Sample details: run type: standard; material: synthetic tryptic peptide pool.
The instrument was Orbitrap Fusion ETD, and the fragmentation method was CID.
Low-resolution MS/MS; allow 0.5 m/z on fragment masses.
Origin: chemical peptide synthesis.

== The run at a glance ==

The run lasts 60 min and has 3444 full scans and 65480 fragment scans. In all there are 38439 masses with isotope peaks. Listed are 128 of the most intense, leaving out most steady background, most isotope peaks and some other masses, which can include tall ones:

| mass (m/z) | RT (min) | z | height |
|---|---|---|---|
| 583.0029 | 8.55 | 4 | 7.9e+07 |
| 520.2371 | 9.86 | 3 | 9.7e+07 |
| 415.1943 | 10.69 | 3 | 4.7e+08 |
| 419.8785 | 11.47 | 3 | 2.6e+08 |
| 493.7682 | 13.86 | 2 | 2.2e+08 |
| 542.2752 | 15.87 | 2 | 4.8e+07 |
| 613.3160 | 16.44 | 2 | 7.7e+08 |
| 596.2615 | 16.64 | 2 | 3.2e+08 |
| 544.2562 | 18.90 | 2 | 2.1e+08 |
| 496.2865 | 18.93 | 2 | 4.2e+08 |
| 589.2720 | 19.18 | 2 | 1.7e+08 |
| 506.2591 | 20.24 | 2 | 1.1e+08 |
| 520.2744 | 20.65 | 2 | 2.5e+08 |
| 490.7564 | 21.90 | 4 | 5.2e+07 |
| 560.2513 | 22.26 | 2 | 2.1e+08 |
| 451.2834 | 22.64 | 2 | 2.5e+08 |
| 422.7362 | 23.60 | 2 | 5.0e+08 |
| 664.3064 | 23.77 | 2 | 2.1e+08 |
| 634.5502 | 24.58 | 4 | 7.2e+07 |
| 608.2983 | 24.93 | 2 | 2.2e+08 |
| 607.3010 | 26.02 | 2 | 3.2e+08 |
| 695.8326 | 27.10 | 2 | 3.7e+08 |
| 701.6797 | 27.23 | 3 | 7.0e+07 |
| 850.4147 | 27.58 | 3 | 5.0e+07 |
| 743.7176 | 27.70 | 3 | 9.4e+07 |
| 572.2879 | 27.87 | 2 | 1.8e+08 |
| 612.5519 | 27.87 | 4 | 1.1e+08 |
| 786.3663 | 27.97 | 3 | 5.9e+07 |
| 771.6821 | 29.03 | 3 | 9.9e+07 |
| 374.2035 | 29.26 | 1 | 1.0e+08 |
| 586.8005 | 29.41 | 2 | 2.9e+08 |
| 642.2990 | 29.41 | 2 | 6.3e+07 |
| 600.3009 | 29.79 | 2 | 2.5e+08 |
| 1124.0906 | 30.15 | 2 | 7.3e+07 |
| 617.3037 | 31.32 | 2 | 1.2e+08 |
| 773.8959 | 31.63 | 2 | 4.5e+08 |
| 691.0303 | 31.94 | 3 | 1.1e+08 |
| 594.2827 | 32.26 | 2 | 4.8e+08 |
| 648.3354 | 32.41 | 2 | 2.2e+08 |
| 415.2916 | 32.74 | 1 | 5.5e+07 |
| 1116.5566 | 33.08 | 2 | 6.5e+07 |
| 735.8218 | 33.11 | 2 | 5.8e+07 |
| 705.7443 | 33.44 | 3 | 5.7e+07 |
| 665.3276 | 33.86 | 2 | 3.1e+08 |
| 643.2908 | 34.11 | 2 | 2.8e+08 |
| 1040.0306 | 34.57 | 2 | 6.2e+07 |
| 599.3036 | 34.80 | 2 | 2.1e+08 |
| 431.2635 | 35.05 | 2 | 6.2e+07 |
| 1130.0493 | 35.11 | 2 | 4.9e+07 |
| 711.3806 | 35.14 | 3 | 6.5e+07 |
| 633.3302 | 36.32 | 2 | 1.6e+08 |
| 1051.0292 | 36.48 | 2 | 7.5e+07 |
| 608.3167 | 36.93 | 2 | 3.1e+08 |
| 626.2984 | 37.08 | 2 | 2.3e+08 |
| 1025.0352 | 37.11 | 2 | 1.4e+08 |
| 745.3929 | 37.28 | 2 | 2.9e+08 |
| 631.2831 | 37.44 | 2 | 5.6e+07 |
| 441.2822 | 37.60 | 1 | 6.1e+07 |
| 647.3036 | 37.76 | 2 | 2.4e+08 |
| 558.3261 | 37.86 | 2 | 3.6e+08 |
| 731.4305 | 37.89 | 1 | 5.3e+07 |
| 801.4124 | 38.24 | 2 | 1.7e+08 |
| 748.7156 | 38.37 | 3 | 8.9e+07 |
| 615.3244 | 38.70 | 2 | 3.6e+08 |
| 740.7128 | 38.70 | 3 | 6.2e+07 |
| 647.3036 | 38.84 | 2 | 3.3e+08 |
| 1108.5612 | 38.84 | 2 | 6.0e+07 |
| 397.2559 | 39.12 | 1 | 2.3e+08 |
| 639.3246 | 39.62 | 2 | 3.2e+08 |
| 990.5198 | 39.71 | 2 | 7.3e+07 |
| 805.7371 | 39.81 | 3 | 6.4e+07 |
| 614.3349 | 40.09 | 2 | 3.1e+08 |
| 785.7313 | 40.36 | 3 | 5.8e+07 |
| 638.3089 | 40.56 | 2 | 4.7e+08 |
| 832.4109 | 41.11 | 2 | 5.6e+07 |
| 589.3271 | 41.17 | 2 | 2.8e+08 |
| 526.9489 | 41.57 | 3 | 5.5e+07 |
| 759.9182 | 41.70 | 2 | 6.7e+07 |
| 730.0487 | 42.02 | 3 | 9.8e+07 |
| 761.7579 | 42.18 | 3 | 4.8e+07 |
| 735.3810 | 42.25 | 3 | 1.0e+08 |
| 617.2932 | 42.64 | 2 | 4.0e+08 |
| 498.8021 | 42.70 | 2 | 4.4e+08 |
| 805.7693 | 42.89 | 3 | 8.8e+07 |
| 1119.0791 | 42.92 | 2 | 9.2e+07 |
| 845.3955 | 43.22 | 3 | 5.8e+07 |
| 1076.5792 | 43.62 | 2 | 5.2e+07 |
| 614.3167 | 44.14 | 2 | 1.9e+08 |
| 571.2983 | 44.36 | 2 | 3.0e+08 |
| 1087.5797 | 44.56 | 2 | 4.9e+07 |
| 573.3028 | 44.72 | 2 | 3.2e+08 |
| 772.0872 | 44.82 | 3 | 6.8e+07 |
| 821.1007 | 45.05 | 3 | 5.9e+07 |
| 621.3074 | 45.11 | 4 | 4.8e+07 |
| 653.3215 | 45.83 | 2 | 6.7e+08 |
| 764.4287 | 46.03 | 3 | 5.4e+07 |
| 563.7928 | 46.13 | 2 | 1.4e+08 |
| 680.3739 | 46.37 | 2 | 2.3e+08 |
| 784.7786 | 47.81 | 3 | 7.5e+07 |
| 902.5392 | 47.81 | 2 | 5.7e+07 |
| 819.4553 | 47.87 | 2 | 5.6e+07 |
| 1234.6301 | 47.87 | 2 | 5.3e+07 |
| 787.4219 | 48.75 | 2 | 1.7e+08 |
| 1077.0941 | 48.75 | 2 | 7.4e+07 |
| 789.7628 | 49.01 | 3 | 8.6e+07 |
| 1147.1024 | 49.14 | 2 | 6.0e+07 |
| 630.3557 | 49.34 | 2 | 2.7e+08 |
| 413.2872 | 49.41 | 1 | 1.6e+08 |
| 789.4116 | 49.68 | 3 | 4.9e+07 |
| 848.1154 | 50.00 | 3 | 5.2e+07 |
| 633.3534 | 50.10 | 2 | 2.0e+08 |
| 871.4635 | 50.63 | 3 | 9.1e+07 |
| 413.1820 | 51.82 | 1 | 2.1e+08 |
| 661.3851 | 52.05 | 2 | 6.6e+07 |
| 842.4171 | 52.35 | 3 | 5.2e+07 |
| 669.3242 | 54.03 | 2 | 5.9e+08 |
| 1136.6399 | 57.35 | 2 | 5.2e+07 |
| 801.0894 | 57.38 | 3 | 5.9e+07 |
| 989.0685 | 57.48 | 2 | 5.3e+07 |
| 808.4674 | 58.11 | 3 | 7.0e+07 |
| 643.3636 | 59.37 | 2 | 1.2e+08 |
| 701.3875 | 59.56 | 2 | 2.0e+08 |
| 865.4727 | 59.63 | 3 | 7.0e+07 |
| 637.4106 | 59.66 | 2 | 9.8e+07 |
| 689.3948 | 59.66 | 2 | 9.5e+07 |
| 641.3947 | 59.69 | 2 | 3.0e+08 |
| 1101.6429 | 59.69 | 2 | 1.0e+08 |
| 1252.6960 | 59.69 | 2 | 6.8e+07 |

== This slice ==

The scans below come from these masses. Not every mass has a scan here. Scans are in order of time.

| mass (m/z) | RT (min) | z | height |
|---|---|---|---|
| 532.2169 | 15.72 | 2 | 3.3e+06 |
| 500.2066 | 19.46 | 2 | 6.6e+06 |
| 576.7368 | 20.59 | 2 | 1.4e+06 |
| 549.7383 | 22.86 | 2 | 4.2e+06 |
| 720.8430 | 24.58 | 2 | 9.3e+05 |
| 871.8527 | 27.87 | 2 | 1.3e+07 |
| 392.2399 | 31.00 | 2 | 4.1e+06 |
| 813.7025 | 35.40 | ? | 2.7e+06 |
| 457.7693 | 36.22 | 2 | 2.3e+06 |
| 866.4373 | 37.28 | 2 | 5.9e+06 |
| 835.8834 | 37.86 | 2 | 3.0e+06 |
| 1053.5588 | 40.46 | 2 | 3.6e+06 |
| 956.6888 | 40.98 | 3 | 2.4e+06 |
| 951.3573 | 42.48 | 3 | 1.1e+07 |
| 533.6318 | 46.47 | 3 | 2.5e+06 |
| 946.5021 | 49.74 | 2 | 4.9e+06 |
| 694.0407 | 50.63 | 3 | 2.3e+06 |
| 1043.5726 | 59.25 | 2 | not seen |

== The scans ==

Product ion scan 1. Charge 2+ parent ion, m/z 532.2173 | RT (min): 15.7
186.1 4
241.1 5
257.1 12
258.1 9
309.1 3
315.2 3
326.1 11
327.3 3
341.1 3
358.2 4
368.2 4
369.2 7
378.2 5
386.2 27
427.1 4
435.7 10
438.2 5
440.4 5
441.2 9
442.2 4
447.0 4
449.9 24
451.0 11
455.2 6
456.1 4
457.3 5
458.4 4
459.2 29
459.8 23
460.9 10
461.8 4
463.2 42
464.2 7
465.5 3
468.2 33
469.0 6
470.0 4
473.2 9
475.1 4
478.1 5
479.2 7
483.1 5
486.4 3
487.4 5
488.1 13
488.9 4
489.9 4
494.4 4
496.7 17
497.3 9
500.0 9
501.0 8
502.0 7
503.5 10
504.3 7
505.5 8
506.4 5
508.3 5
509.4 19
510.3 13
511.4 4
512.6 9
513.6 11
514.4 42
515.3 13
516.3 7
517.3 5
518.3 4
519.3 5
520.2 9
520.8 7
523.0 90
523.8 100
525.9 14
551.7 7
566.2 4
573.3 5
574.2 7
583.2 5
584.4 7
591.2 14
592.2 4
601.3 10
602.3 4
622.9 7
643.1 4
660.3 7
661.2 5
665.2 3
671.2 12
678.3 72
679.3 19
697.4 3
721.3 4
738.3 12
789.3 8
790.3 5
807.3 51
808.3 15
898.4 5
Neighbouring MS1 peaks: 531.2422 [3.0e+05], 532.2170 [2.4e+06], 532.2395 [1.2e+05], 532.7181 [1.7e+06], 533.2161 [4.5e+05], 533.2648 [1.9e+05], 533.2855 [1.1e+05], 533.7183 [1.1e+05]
Leading candidate: AGQESQHC(cam)F
Match confidence: confident, 99%
Marked peaks: 257.1: b3+; 326.1: y2+; 368.2: b4-H2O+; 369.2: b4-NH3+; 386.2: b4+; 449.9: b8++; 455.2: b5-H2O+; 463.2: y3+; 464.2: y3+ isotope; 468.2: y7++; 473.2: b5+; 496.7: y8++; 523.0: precursor-H2O++; 574.2: y4-NH3+; 583.2: b6-H2O+; 591.2: y4+; 592.2: y4+ isotope; 601.3: b6+; 602.3: b6+ isotope; 660.3: y5-H2O+; 678.3: y5+; 679.3: y5+ isotope; 721.3: b7-NH3+; 738.3: b7+; 789.3: y6-H2O+; 807.3: y6+; 808.3: y6+ isotope; 898.4: b8+

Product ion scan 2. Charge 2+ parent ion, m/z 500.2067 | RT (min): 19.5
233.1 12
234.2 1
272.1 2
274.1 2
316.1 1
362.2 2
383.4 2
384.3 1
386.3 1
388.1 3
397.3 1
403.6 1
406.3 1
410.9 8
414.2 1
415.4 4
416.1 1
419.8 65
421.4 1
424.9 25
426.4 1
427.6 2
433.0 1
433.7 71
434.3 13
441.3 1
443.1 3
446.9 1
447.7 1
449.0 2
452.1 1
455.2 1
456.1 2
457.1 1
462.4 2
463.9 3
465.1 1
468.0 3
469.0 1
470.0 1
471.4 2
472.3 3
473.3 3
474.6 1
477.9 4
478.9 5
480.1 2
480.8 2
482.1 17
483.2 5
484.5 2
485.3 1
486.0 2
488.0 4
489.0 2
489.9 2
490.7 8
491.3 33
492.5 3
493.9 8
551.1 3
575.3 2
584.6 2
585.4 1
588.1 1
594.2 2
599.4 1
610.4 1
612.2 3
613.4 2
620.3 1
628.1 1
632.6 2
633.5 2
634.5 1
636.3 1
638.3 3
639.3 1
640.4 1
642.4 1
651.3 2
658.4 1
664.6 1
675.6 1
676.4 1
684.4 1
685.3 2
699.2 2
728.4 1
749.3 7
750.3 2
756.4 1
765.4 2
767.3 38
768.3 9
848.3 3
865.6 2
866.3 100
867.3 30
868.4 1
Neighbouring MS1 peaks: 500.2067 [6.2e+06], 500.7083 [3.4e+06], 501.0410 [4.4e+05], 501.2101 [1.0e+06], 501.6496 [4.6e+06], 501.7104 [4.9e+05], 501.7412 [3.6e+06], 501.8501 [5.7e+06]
Leading candidate: SYHYSEVD
Match confidence: confident, 99%
Marked peaks: 233.1: y2+ or b2-H2O+; 388.1: b3+; 424.9: b7-H2O++; 433.7: b7++; 491.3: precursor-H2O++; 551.1: b4+; 594.2: y5-H2O+; 612.2: y5+; 613.4: y5+ isotope; 638.3: b5+; 639.3: b5+ isotope; 767.3: b6+; 768.3: b6+ isotope; 848.3: b7-H2O+; 866.3: b7+; 867.3: b7+ isotope

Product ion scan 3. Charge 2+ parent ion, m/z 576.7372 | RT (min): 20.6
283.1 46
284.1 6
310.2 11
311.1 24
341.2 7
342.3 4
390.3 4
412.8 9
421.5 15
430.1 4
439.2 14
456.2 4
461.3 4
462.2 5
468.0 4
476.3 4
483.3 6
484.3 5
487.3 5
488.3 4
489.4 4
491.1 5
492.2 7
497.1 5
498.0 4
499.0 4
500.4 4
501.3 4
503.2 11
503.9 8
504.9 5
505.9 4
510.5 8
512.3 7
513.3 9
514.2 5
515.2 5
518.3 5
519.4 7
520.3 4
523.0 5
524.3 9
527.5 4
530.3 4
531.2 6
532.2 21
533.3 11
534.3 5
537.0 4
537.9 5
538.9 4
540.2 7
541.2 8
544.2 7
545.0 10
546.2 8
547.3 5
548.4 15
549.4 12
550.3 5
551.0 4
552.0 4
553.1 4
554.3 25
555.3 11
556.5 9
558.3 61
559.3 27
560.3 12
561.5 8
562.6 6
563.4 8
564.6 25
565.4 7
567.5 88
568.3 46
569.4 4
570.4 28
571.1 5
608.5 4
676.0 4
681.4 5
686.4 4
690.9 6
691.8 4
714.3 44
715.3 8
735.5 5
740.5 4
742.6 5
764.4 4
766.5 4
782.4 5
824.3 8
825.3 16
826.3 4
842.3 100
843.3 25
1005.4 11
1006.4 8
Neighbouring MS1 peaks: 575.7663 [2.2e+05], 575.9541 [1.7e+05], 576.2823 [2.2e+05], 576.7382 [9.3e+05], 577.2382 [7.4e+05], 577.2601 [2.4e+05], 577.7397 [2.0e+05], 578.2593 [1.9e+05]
Leading candidate: FYQC(cam)DEYK
Match confidence: confident, 99%
Marked peaks: 283.1: a2+; 310.2: y2+; 311.1: b2+; 412.8: y6-H2O++; 439.2: b3+ or y3+; 503.2: y7++; 554.3: y4+; 555.3: y4+ isotope; 567.5: precursor-H2O++; 714.3: y5+; 715.3: y5+ isotope; 824.3: y6-H2O+; 825.3: b6-H2O+ or y6-NH3+; 842.3: y6+; 843.3: b6+; 1005.4: y7+; 1006.4: b7+

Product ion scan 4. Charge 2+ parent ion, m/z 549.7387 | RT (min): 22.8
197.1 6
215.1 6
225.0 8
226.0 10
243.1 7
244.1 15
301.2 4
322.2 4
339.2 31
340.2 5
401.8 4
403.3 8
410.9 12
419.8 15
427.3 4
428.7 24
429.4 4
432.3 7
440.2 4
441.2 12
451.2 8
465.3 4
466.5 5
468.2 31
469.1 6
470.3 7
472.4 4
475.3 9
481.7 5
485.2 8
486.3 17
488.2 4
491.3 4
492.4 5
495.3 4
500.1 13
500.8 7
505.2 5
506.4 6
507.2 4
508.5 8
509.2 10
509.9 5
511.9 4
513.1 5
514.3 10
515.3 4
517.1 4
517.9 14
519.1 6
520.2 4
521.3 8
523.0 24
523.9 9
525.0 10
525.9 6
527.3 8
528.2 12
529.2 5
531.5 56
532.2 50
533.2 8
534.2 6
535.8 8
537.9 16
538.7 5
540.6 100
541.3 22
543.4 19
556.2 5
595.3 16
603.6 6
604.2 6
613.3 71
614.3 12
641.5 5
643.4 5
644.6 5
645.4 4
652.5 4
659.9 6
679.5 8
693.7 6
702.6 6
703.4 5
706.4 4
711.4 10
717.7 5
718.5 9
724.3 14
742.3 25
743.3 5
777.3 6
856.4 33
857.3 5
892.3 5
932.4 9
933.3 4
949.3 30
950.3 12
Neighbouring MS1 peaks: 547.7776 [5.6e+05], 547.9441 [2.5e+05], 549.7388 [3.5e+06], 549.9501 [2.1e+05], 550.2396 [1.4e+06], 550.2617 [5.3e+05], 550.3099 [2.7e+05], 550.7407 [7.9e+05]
Leading candidate: ELNEGDHDGL
Match confidence: confident, 99%
Marked peaks: 215.1: a2+; 225.0: b2-H2O+; 243.1: b2+; 339.2: b3-H2O+; 428.7: y8++; 441.2: y4+; 468.2: b4-H2O+; 486.3: b4+; 540.6: precursor-H2O++; 556.2: y5+; 595.3: y6-H2O+; 613.3: y6+; 614.3: y6+ isotope; 724.3: y7-H2O+; 742.3: y7+; 743.3: y7+ isotope; 777.3: b7-H2O+; 856.4: y8+; 857.3: y8+ isotope; 892.3: b8-H2O+; 949.3: b9-H2O+

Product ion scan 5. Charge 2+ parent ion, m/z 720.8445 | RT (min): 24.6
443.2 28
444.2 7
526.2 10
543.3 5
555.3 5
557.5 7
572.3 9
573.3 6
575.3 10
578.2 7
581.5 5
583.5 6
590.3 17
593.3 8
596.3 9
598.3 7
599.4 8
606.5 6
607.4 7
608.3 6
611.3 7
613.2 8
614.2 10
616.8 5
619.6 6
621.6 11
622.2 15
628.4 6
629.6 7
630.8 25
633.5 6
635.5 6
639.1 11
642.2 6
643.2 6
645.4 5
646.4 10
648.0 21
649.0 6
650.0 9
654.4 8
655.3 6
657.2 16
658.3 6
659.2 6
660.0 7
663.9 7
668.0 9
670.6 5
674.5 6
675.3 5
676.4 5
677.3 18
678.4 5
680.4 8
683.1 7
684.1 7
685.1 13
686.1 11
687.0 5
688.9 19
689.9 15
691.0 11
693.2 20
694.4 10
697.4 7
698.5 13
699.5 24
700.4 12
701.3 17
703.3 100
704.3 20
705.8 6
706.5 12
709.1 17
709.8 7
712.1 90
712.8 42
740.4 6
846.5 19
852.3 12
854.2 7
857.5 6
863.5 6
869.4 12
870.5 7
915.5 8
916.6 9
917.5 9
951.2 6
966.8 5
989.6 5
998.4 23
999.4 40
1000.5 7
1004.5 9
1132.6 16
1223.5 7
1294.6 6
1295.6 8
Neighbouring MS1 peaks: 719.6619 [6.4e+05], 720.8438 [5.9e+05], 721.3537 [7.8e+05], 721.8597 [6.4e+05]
Leading candidate: MSHAVTIEEPQAQ
Match confidence: confident, 99%
Marked peaks: 443.2: y4+; 444.2: y4+ isotope; 526.2: b5+; 555.3: y5-NH3+; 572.3: y5+; 701.3: y6+; 712.1: precursor-H2O++; 740.4: b7+; 869.4: b8+; 870.5: b8+ isotope; 915.5: y8+; 998.4: b9+; 1223.5: b11+; 1294.6: b12+

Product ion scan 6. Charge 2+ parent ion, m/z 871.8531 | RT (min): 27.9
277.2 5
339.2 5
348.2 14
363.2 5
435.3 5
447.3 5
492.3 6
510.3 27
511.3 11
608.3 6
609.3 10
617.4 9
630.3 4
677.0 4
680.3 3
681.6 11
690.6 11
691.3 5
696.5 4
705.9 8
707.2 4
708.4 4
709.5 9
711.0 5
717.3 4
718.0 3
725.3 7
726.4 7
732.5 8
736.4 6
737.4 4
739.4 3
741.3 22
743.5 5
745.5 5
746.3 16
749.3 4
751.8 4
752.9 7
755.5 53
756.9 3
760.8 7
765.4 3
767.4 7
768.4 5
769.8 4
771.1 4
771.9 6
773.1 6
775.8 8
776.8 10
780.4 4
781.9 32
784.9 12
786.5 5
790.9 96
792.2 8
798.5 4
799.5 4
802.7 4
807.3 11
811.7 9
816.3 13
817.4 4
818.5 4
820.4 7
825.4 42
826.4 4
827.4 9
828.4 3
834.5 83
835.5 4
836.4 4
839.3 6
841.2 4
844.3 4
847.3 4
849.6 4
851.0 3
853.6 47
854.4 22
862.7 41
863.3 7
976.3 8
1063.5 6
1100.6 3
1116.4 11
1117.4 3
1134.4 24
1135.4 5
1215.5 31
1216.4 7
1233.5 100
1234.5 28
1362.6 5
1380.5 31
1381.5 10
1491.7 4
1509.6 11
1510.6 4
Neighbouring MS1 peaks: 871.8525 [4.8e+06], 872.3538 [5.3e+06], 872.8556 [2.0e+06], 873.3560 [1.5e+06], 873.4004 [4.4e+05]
Leading candidate: EAYHEGEC(cam)SAVFEASG
Match confidence: confident, 99%
Marked peaks: 363.2: y4+; 492.3: y5-H2O+; 510.3: y5+; 511.3: y5+ isotope; 609.3: y6+; 617.4: b11++; 630.3: b5+; 680.3: y7+; 690.6: y13++ or b12++; 746.3: b13-H2O++; 749.3: y8-H2O+; 755.5: b13++; 767.4: y8+; 790.9: b14++; 807.3: y15++; 816.3: b7+; 817.4: b7+ isotope; 834.5: b15++; 862.7: precursor-H2O++; 976.3: b8+; 1063.5: b9+; 1116.4: b10-H2O+; 1117.4: b10-H2O+ isotope; 1134.4: b10+; 1135.4: b10+ isotope; 1215.5: b11-H2O+; 1216.4: b11-H2O+ isotope; 1233.5: b11+; 1234.5: b11+ isotope; 1362.6: b12-H2O+; 1380.5: b12+; 1381.5: b12+ isotope; 1491.7: b13-H2O+; 1509.6: b13+; 1510.6: b13+ isotope

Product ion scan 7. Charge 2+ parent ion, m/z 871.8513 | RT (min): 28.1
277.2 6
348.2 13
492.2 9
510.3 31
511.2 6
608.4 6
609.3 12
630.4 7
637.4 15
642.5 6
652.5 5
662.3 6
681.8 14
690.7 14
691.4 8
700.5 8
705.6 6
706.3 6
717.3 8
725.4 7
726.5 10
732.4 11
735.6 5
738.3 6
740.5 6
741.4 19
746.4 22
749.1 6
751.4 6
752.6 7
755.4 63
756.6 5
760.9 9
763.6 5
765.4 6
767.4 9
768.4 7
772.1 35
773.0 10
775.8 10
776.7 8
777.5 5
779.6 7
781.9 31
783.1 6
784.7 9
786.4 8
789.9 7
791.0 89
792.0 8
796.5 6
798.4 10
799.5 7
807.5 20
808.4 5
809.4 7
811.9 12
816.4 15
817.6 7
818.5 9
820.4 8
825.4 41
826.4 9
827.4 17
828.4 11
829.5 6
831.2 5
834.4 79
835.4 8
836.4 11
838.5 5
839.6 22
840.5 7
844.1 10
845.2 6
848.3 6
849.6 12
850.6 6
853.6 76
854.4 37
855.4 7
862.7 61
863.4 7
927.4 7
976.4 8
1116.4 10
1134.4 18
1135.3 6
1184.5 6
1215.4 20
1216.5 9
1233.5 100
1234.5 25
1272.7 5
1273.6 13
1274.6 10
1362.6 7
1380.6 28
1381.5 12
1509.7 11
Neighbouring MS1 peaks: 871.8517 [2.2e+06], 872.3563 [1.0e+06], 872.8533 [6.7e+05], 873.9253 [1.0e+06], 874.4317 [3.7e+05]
Same precursor as scan 6 and at about the same time. The peaks in common include scan 6's b13+, b13++, b14++, b15++, y5+, y6+, y8+ and y15++.
Leading candidate: EAYHEGEC(cam)SAVFEASG
Match confidence: confident, 99%
Marked peaks: 492.2: y5-H2O+; 510.3: y5+; 511.2: y5+ isotope; 609.3: y6+; 630.4: b5+; 662.3: y7-H2O+; 755.4: b13++; 767.4: y8+; 772.1: y14++; 791.0: b14++; 798.4: b7-H2O+ or y15-H2O++; 807.5: y15++; 816.4: b7+; 817.6: b7+ isotope; 834.4: b15++; 862.7: precursor-H2O++; 927.4: y9+; 976.4: b8+; 1116.4: b10-H2O+; 1134.4: b10+; 1135.3: b10+ isotope; 1215.4: b11-H2O+; 1216.5: b11-H2O+ isotope; 1233.5: b11+; 1234.5: b11+ isotope; 1362.6: b12-H2O+; 1380.6: b12+; 1381.5: b12+ isotope; 1509.7: b13+

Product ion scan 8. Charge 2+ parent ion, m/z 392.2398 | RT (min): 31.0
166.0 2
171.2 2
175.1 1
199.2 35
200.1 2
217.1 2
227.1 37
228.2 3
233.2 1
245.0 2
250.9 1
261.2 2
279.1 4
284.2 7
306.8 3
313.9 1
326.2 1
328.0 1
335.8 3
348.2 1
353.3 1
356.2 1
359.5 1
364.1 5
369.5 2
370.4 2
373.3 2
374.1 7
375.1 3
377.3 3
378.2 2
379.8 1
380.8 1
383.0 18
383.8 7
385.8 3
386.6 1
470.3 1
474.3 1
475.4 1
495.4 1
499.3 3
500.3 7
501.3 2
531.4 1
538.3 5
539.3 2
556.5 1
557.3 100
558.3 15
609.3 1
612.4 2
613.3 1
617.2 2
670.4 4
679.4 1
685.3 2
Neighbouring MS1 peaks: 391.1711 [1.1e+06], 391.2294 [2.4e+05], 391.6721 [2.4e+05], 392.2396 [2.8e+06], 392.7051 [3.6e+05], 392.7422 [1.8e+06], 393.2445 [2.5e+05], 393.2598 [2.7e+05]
Leading candidate: LLGPLDR
Match confidence: fairly confident, 95%
Marked peaks: 199.2: a2+; 227.1: b2+; 279.1: y5++; 284.2: b3+; 335.8: y6++; 383.0: precursor-H2O++; 500.3: y4+; 501.3: y4+ isotope; 557.3: y5+; 558.3: y5+ isotope; 670.4: y6+

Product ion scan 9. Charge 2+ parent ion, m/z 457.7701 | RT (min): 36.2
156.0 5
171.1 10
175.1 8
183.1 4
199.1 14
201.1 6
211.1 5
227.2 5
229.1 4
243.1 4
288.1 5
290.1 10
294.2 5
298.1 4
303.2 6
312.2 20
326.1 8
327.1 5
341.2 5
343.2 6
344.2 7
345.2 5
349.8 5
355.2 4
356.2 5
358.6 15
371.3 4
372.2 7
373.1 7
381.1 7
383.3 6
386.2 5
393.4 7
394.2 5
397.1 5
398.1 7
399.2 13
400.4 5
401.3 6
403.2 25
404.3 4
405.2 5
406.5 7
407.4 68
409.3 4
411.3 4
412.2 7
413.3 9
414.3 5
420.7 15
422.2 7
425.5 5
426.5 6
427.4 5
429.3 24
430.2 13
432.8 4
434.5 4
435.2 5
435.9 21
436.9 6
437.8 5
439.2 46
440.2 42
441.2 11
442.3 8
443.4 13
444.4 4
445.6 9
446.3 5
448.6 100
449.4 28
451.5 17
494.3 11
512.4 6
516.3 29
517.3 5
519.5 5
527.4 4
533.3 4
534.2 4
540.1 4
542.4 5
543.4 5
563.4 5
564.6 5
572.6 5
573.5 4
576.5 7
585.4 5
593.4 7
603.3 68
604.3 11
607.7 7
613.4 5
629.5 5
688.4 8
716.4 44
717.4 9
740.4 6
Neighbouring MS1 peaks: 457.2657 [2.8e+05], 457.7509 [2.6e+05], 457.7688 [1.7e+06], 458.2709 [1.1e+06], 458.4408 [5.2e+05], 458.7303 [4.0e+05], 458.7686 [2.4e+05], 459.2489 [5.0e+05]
Leading candidate: TPLSILDR
Match confidence: confident, 99%
Marked peaks: 171.1: a2+; 175.1: y1+; 199.1: b2+; 290.1: y2+; 294.2: b3-H2O+; 312.2: b3+; 381.1: b4-H2O+; 386.2: y3-NH3+; 399.2: b4+; 403.2: y3+; 404.3: y3+ isotope; 407.4: y7++; 448.6: precursor-H2O++; 494.3: b5-H2O+; 512.4: b5+; 516.3: y4+; 517.3: y4+ isotope; 603.3: y5+; 604.3: y5+ isotope; 716.4: y6+; 717.4: y6+ isotope; 740.4: b7+

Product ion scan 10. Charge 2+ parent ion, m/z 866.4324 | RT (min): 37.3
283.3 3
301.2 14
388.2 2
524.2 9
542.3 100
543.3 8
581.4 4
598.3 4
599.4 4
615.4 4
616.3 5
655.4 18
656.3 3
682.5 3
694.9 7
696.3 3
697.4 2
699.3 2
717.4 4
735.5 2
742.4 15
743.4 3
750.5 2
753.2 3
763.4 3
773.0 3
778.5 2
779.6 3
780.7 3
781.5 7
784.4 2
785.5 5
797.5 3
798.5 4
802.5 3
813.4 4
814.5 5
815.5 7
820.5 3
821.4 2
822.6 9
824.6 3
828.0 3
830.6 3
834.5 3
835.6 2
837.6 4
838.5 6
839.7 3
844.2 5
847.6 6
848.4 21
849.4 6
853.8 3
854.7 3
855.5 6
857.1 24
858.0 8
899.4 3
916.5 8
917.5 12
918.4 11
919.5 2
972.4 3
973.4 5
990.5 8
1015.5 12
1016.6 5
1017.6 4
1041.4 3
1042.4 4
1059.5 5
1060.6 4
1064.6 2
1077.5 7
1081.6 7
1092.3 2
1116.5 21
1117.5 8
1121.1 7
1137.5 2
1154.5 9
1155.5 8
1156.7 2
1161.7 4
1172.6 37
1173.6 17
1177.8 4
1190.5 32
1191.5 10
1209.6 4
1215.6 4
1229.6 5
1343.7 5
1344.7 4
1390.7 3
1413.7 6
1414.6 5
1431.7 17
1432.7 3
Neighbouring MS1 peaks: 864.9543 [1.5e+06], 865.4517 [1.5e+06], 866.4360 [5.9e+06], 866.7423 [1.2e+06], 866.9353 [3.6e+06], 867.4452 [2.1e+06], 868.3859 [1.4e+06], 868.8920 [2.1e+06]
Leading candidate: TSAENLTC(cam)LSLPGSPGK
Match confidence: confident, 99%
Marked peaks: 301.2: y3+; 388.2: y4+; 524.2: y6-H2O+; 542.3: y6+; 543.3: y6+ isotope; 598.3: b6-H2O+; 616.3: b6+; 655.4: y7+; 656.3: y7+ isotope; 699.3: b7-H2O+; 717.4: b7+; 742.4: y8+; 743.4: y8+ isotope; 838.5: y9-NH3+; 839.7: y9-NH3+ isotope; 855.5: y9+; 972.4: b9-H2O+; 973.4: b9-NH3+; 990.5: b9+; 1015.5: y10+; 1016.6: y10+ isotope; 1059.5: b10-H2O+; 1060.6: b10-H2O+ isotope; 1077.5: b10+; 1116.5: y11+; 1117.5: y11+ isotope; 1172.6: b11-H2O+; 1190.5: b11+; 1191.5: b11+ isotope; 1229.6: y12+; 1343.7: y13+; 1413.7: b14-H2O+; 1431.7: b14+; 1432.7: b14+ isotope

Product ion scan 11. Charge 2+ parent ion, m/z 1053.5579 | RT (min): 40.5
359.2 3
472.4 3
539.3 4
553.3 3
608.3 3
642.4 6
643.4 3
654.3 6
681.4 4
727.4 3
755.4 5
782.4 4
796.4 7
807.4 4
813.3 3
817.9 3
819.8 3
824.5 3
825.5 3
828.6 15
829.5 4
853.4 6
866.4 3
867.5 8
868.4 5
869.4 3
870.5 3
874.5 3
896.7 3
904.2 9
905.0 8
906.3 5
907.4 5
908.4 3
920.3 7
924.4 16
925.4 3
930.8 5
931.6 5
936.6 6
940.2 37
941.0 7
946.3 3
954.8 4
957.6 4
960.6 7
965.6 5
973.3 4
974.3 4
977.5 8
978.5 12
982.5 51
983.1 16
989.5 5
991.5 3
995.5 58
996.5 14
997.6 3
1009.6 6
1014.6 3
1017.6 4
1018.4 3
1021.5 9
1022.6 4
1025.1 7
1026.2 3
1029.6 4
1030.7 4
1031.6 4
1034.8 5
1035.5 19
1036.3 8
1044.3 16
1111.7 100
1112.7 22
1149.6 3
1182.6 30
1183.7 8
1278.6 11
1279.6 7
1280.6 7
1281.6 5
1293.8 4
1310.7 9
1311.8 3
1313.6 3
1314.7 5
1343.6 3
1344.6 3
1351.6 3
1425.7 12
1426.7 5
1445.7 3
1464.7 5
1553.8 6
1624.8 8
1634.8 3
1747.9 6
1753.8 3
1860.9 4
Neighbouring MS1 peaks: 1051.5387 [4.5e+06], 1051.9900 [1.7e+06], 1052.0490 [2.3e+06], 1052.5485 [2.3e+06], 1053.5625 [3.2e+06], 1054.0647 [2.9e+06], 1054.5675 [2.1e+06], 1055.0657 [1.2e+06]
Leading candidate: AAPLEAQDQAPGEGEGLLIVK
Match confidence: confident, 99%
Marked peaks: 359.2: y3+; 472.4: y4+; 553.3: b6+; 642.4: y6+; 643.4: y6+ isotope; 681.4: b7+; 796.4: b8+; 828.6: y8+; 829.5: y8+ isotope; 906.3: b9-H2O+; 924.4: b9+; 925.4: b9+ isotope; 957.6: y9+; 977.5: b10-H2O+; 978.5: b10-NH3+; 982.5: y19++; 995.5: b10+; 1014.6: y10+; 1044.3: precursor-H2O++; 1111.7: y11+; 1112.7: y11+ isotope; 1149.6: b12+; 1182.6: y12+; 1183.7: y12+ isotope; 1278.6: b13+; 1279.6: b13+ isotope; 1293.8: y13-NH3+; 1310.7: y13+; 1311.8: y13+ isotope; 1425.7: y14+; 1426.7: y14+ isotope; 1464.7: b15+; 1553.8: y15+; 1624.8: y16+; 1634.8: b17+; 1747.9: b18+; 1753.8: y17+; 1860.9: b19+

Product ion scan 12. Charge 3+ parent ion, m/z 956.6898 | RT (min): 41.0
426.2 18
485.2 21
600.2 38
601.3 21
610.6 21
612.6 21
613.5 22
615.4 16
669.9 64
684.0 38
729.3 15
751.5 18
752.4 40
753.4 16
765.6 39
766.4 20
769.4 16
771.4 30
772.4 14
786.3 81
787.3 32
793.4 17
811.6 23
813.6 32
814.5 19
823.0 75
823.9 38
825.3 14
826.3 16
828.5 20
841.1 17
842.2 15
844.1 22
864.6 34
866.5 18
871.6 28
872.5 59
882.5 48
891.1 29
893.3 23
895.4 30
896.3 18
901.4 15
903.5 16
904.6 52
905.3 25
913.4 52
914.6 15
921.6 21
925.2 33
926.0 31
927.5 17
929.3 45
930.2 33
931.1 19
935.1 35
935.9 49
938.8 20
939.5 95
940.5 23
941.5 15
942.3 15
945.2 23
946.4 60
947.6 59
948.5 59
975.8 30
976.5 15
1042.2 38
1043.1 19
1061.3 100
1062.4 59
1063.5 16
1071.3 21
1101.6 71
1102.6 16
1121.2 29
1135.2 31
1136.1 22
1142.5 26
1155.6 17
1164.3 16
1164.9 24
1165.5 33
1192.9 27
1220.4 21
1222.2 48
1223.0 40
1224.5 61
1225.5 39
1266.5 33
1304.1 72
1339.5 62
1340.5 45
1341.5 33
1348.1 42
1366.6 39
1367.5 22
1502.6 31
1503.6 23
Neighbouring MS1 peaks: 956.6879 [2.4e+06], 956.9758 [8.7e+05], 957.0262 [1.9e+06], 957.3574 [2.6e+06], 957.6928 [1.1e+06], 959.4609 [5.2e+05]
Leading candidate: M(ox)DYDSYQHYFYDYDC(cam)GEDFYR
Match confidence: confident, 99%
Marked peaks: 426.2: b3+; 485.2: y3+; 600.2: y4+; 684.0: b10++; 729.3: y5+; 765.6: b11++; 786.3: y6+; 787.3: y6+ isotope; 823.0: b12++; 825.3: y12++; 904.6: b13++; 946.4: y7+; 1042.2: b15++; 1061.3: y8+; 1062.4: y8+ isotope; 1121.2: y16++; 1135.2: b17++; 1192.9: b18++; 1222.2: y18++; 1224.5: y9+; 1225.5: y9+ isotope; 1339.5: y10+; 1340.5: y10+ isotope; 1366.6: b10+; 1367.5: b10+ isotope; 1502.6: y11+; 1503.6: y11+ isotope

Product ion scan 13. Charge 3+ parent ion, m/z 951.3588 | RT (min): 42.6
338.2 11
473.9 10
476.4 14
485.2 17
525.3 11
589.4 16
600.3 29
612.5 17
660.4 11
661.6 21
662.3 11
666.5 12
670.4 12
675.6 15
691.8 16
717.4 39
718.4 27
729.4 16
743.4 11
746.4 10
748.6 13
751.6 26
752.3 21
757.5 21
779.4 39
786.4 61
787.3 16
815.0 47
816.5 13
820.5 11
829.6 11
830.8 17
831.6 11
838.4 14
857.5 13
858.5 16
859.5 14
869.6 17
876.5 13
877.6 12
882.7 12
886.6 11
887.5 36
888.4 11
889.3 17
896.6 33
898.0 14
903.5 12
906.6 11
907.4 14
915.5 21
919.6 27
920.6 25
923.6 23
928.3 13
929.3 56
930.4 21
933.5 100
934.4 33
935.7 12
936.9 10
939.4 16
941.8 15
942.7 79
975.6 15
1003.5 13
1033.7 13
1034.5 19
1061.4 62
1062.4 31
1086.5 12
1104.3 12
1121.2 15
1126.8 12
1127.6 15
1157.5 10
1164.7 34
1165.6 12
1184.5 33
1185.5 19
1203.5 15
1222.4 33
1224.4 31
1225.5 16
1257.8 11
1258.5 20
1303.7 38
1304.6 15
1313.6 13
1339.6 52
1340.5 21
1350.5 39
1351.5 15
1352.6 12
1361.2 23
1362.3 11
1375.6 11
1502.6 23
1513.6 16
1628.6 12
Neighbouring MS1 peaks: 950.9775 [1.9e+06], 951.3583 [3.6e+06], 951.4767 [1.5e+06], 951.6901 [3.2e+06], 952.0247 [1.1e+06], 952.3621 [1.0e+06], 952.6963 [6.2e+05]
Compared with scan 12, this peptide measures about 15.99 Da lighter. Recurring here: scan 12's y4+, y5+, y6+, y8+, y9+, y11+, y16++ and y18++. Shifted by that mass, divided by the ion's charge: that scan's b10+ to 1350.5, b11++ to 757.5, b12++ to 815.0, b13++ to 896.6, b17++ to 1126.8.
Leading candidate: MDYDSYQHYFYDYDC(cam)GEDFYR
Match confidence: confident, 99%
Marked peaks: 338.2: y2+; 473.9: y7++; 485.2: y3+; 525.3: b4+; 600.3: y4+; 670.4: y10++; 729.4: y5+; 757.5: b11++; 786.4: y6+; 787.3: y6+ isotope; 815.0: b12++; 887.5: b13-H2O++; 896.6: b13++; 903.5: b7+; 928.3: y7-H2O+; 975.6: y14++; 1061.4: y8+; 1121.2: y16++; 1126.8: b17++; 1164.7: y17++; 1184.5: b18++; 1203.5: b9+; 1222.4: y18++; 1224.4: y9+; 1225.5: y9+ isotope; 1303.7: y19++; 1339.6: b20++ or y10+; 1350.5: b10+; 1351.5: b10+ isotope; 1361.2: y20++; 1502.6: y11+; 1513.6: b11+; 1628.6: b12+

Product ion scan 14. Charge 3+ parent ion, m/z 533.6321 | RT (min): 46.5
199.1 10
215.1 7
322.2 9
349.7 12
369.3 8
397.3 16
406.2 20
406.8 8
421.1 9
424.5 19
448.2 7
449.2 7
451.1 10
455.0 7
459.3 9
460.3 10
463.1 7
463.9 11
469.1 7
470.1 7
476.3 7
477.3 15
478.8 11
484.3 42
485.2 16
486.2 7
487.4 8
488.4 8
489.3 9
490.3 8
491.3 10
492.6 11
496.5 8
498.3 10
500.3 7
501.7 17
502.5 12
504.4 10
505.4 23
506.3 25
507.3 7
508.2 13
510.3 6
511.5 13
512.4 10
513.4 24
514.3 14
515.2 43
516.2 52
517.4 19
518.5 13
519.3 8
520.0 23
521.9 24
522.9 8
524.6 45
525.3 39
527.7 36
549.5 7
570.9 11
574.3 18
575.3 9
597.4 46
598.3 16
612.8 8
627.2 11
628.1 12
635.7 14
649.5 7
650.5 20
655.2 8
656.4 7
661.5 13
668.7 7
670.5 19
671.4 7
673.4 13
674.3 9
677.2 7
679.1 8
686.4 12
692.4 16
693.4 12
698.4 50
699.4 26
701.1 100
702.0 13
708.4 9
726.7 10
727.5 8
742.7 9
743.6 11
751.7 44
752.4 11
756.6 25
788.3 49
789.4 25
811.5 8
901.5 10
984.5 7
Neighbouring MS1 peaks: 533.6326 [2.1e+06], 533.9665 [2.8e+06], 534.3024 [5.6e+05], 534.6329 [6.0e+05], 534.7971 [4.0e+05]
Leading candidate: PTFLDVDLTISHIK
Match confidence: confident, 99%
Marked peaks: 199.1: b2+; 397.3: y3+; 406.2: y7++; 459.3: b4+; 463.9: y8++; 484.3: y4+; 485.2: y4+ isotope; 513.4: y9++; 527.7: precursor-H2O+++; 570.9: y10++; 574.3: b5+; 575.3: b5+ isotope; 597.4: y5+; 598.3: y5+ isotope; 670.5: b12++; 673.4: b6+; 698.4: y6+; 699.4: y6+ isotope; 701.1: y12++; 751.7: y13++; 788.3: b7+; 789.4: b7+ isotope; 811.5: y7+; 901.5: b8+; 984.5: b9-H2O+

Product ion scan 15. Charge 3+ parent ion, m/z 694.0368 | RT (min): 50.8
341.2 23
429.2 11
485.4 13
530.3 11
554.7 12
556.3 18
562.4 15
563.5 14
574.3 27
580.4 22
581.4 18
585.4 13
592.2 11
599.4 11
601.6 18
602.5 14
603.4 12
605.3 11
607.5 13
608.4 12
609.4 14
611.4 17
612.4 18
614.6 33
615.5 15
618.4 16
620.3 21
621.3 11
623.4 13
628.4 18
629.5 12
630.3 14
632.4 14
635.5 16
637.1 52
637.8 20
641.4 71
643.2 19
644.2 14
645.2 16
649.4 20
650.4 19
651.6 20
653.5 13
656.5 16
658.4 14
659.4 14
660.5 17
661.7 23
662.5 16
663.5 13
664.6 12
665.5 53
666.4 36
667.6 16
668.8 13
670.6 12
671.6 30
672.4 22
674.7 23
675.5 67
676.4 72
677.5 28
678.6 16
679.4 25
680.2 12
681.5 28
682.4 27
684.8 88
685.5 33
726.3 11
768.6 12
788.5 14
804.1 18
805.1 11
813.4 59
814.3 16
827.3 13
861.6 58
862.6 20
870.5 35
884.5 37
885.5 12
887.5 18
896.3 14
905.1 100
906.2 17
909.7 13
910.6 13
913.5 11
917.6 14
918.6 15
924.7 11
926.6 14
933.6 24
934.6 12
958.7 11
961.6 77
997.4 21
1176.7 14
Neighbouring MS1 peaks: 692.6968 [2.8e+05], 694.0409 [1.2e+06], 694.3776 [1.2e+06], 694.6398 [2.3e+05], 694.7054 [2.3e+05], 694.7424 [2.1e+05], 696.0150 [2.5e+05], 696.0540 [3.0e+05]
Leading candidate: SALSDADIFHLANLTGLPPK
Match confidence: fairly confident, 90%
Marked peaks: 341.2: y3+; 612.4: y6+; 641.4: y18+++; 768.6: y14++; 804.1: y15++; 861.6: y16++; 870.5: b17++; 905.1: y17++; 910.6: y9+; 961.6: y18++

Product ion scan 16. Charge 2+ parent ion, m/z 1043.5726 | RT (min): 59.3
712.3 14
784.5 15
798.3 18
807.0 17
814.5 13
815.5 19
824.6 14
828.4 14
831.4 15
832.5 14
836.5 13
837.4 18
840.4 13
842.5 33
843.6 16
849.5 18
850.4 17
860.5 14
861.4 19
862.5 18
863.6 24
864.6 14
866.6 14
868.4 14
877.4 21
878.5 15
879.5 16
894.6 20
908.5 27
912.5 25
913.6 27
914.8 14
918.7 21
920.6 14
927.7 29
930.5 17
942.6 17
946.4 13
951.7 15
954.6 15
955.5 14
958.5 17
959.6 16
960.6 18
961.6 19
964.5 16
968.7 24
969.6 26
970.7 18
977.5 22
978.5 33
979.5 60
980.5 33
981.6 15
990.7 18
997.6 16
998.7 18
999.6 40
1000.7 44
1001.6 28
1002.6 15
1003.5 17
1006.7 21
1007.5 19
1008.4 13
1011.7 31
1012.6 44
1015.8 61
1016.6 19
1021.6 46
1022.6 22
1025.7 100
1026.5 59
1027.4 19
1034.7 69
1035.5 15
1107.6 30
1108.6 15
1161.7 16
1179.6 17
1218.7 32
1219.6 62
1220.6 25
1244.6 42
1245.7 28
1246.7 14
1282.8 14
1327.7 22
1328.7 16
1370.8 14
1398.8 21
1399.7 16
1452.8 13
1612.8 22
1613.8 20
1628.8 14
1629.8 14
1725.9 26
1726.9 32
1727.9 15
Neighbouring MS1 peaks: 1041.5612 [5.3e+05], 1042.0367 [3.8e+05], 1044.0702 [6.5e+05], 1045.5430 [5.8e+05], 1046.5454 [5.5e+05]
Leading candidate: GMTLLHLAAAQGYATLIQTL
Match confidence: confident, 99%
Marked peaks: 837.4: b8+; 842.5: y16++; 908.5: b9+; 961.6: b10-H2O+ or y9-H2O+; 979.5: y9+ or b10+; 1034.7: precursor-H2O++; 1107.6: y10+ or b11+; 1161.7: y11-NH3+; 1327.7: b13+; 1328.7: b13+ isotope; 1398.8: b14+; 1399.7: b14+ isotope; 1612.8: b16+; 1613.8: b16+ isotope; 1725.9: b17+; 1726.9: b17+ isotope

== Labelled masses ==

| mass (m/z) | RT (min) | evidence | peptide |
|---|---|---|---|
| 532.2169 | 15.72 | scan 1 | AGQESQHC(cam)F |
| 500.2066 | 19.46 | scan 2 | SYHYSEVD |
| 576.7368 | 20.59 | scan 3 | FYQC(cam)DEYK |
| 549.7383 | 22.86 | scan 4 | ELNEGDHDGL |
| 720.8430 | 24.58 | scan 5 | MSHAVTIEEPQAQ |
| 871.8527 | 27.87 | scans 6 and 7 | EAYHEGEC(cam)SAVFEASG |
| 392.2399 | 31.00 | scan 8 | LLGPLDR |
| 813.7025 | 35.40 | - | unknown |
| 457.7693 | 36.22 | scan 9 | TPLSILDR |
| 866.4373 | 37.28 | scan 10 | TSAENLTC(cam)LSLPGSPGK |
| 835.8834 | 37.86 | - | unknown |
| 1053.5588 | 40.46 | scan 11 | AAPLEAQDQAPGEGEGLLIVK |
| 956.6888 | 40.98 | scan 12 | M(ox)DYDSYQHYFYDYDC(cam)GEDFYR |
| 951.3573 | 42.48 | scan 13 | MDYDSYQHYFYDYDC(cam)GEDFYR |
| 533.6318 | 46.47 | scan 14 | PTFLDVDLTISHIK |
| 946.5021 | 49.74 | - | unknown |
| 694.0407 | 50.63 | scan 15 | SALSDADIFHLANLTGLPPK |
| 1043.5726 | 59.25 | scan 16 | GMTLLHLAAAQGYATLIQTL |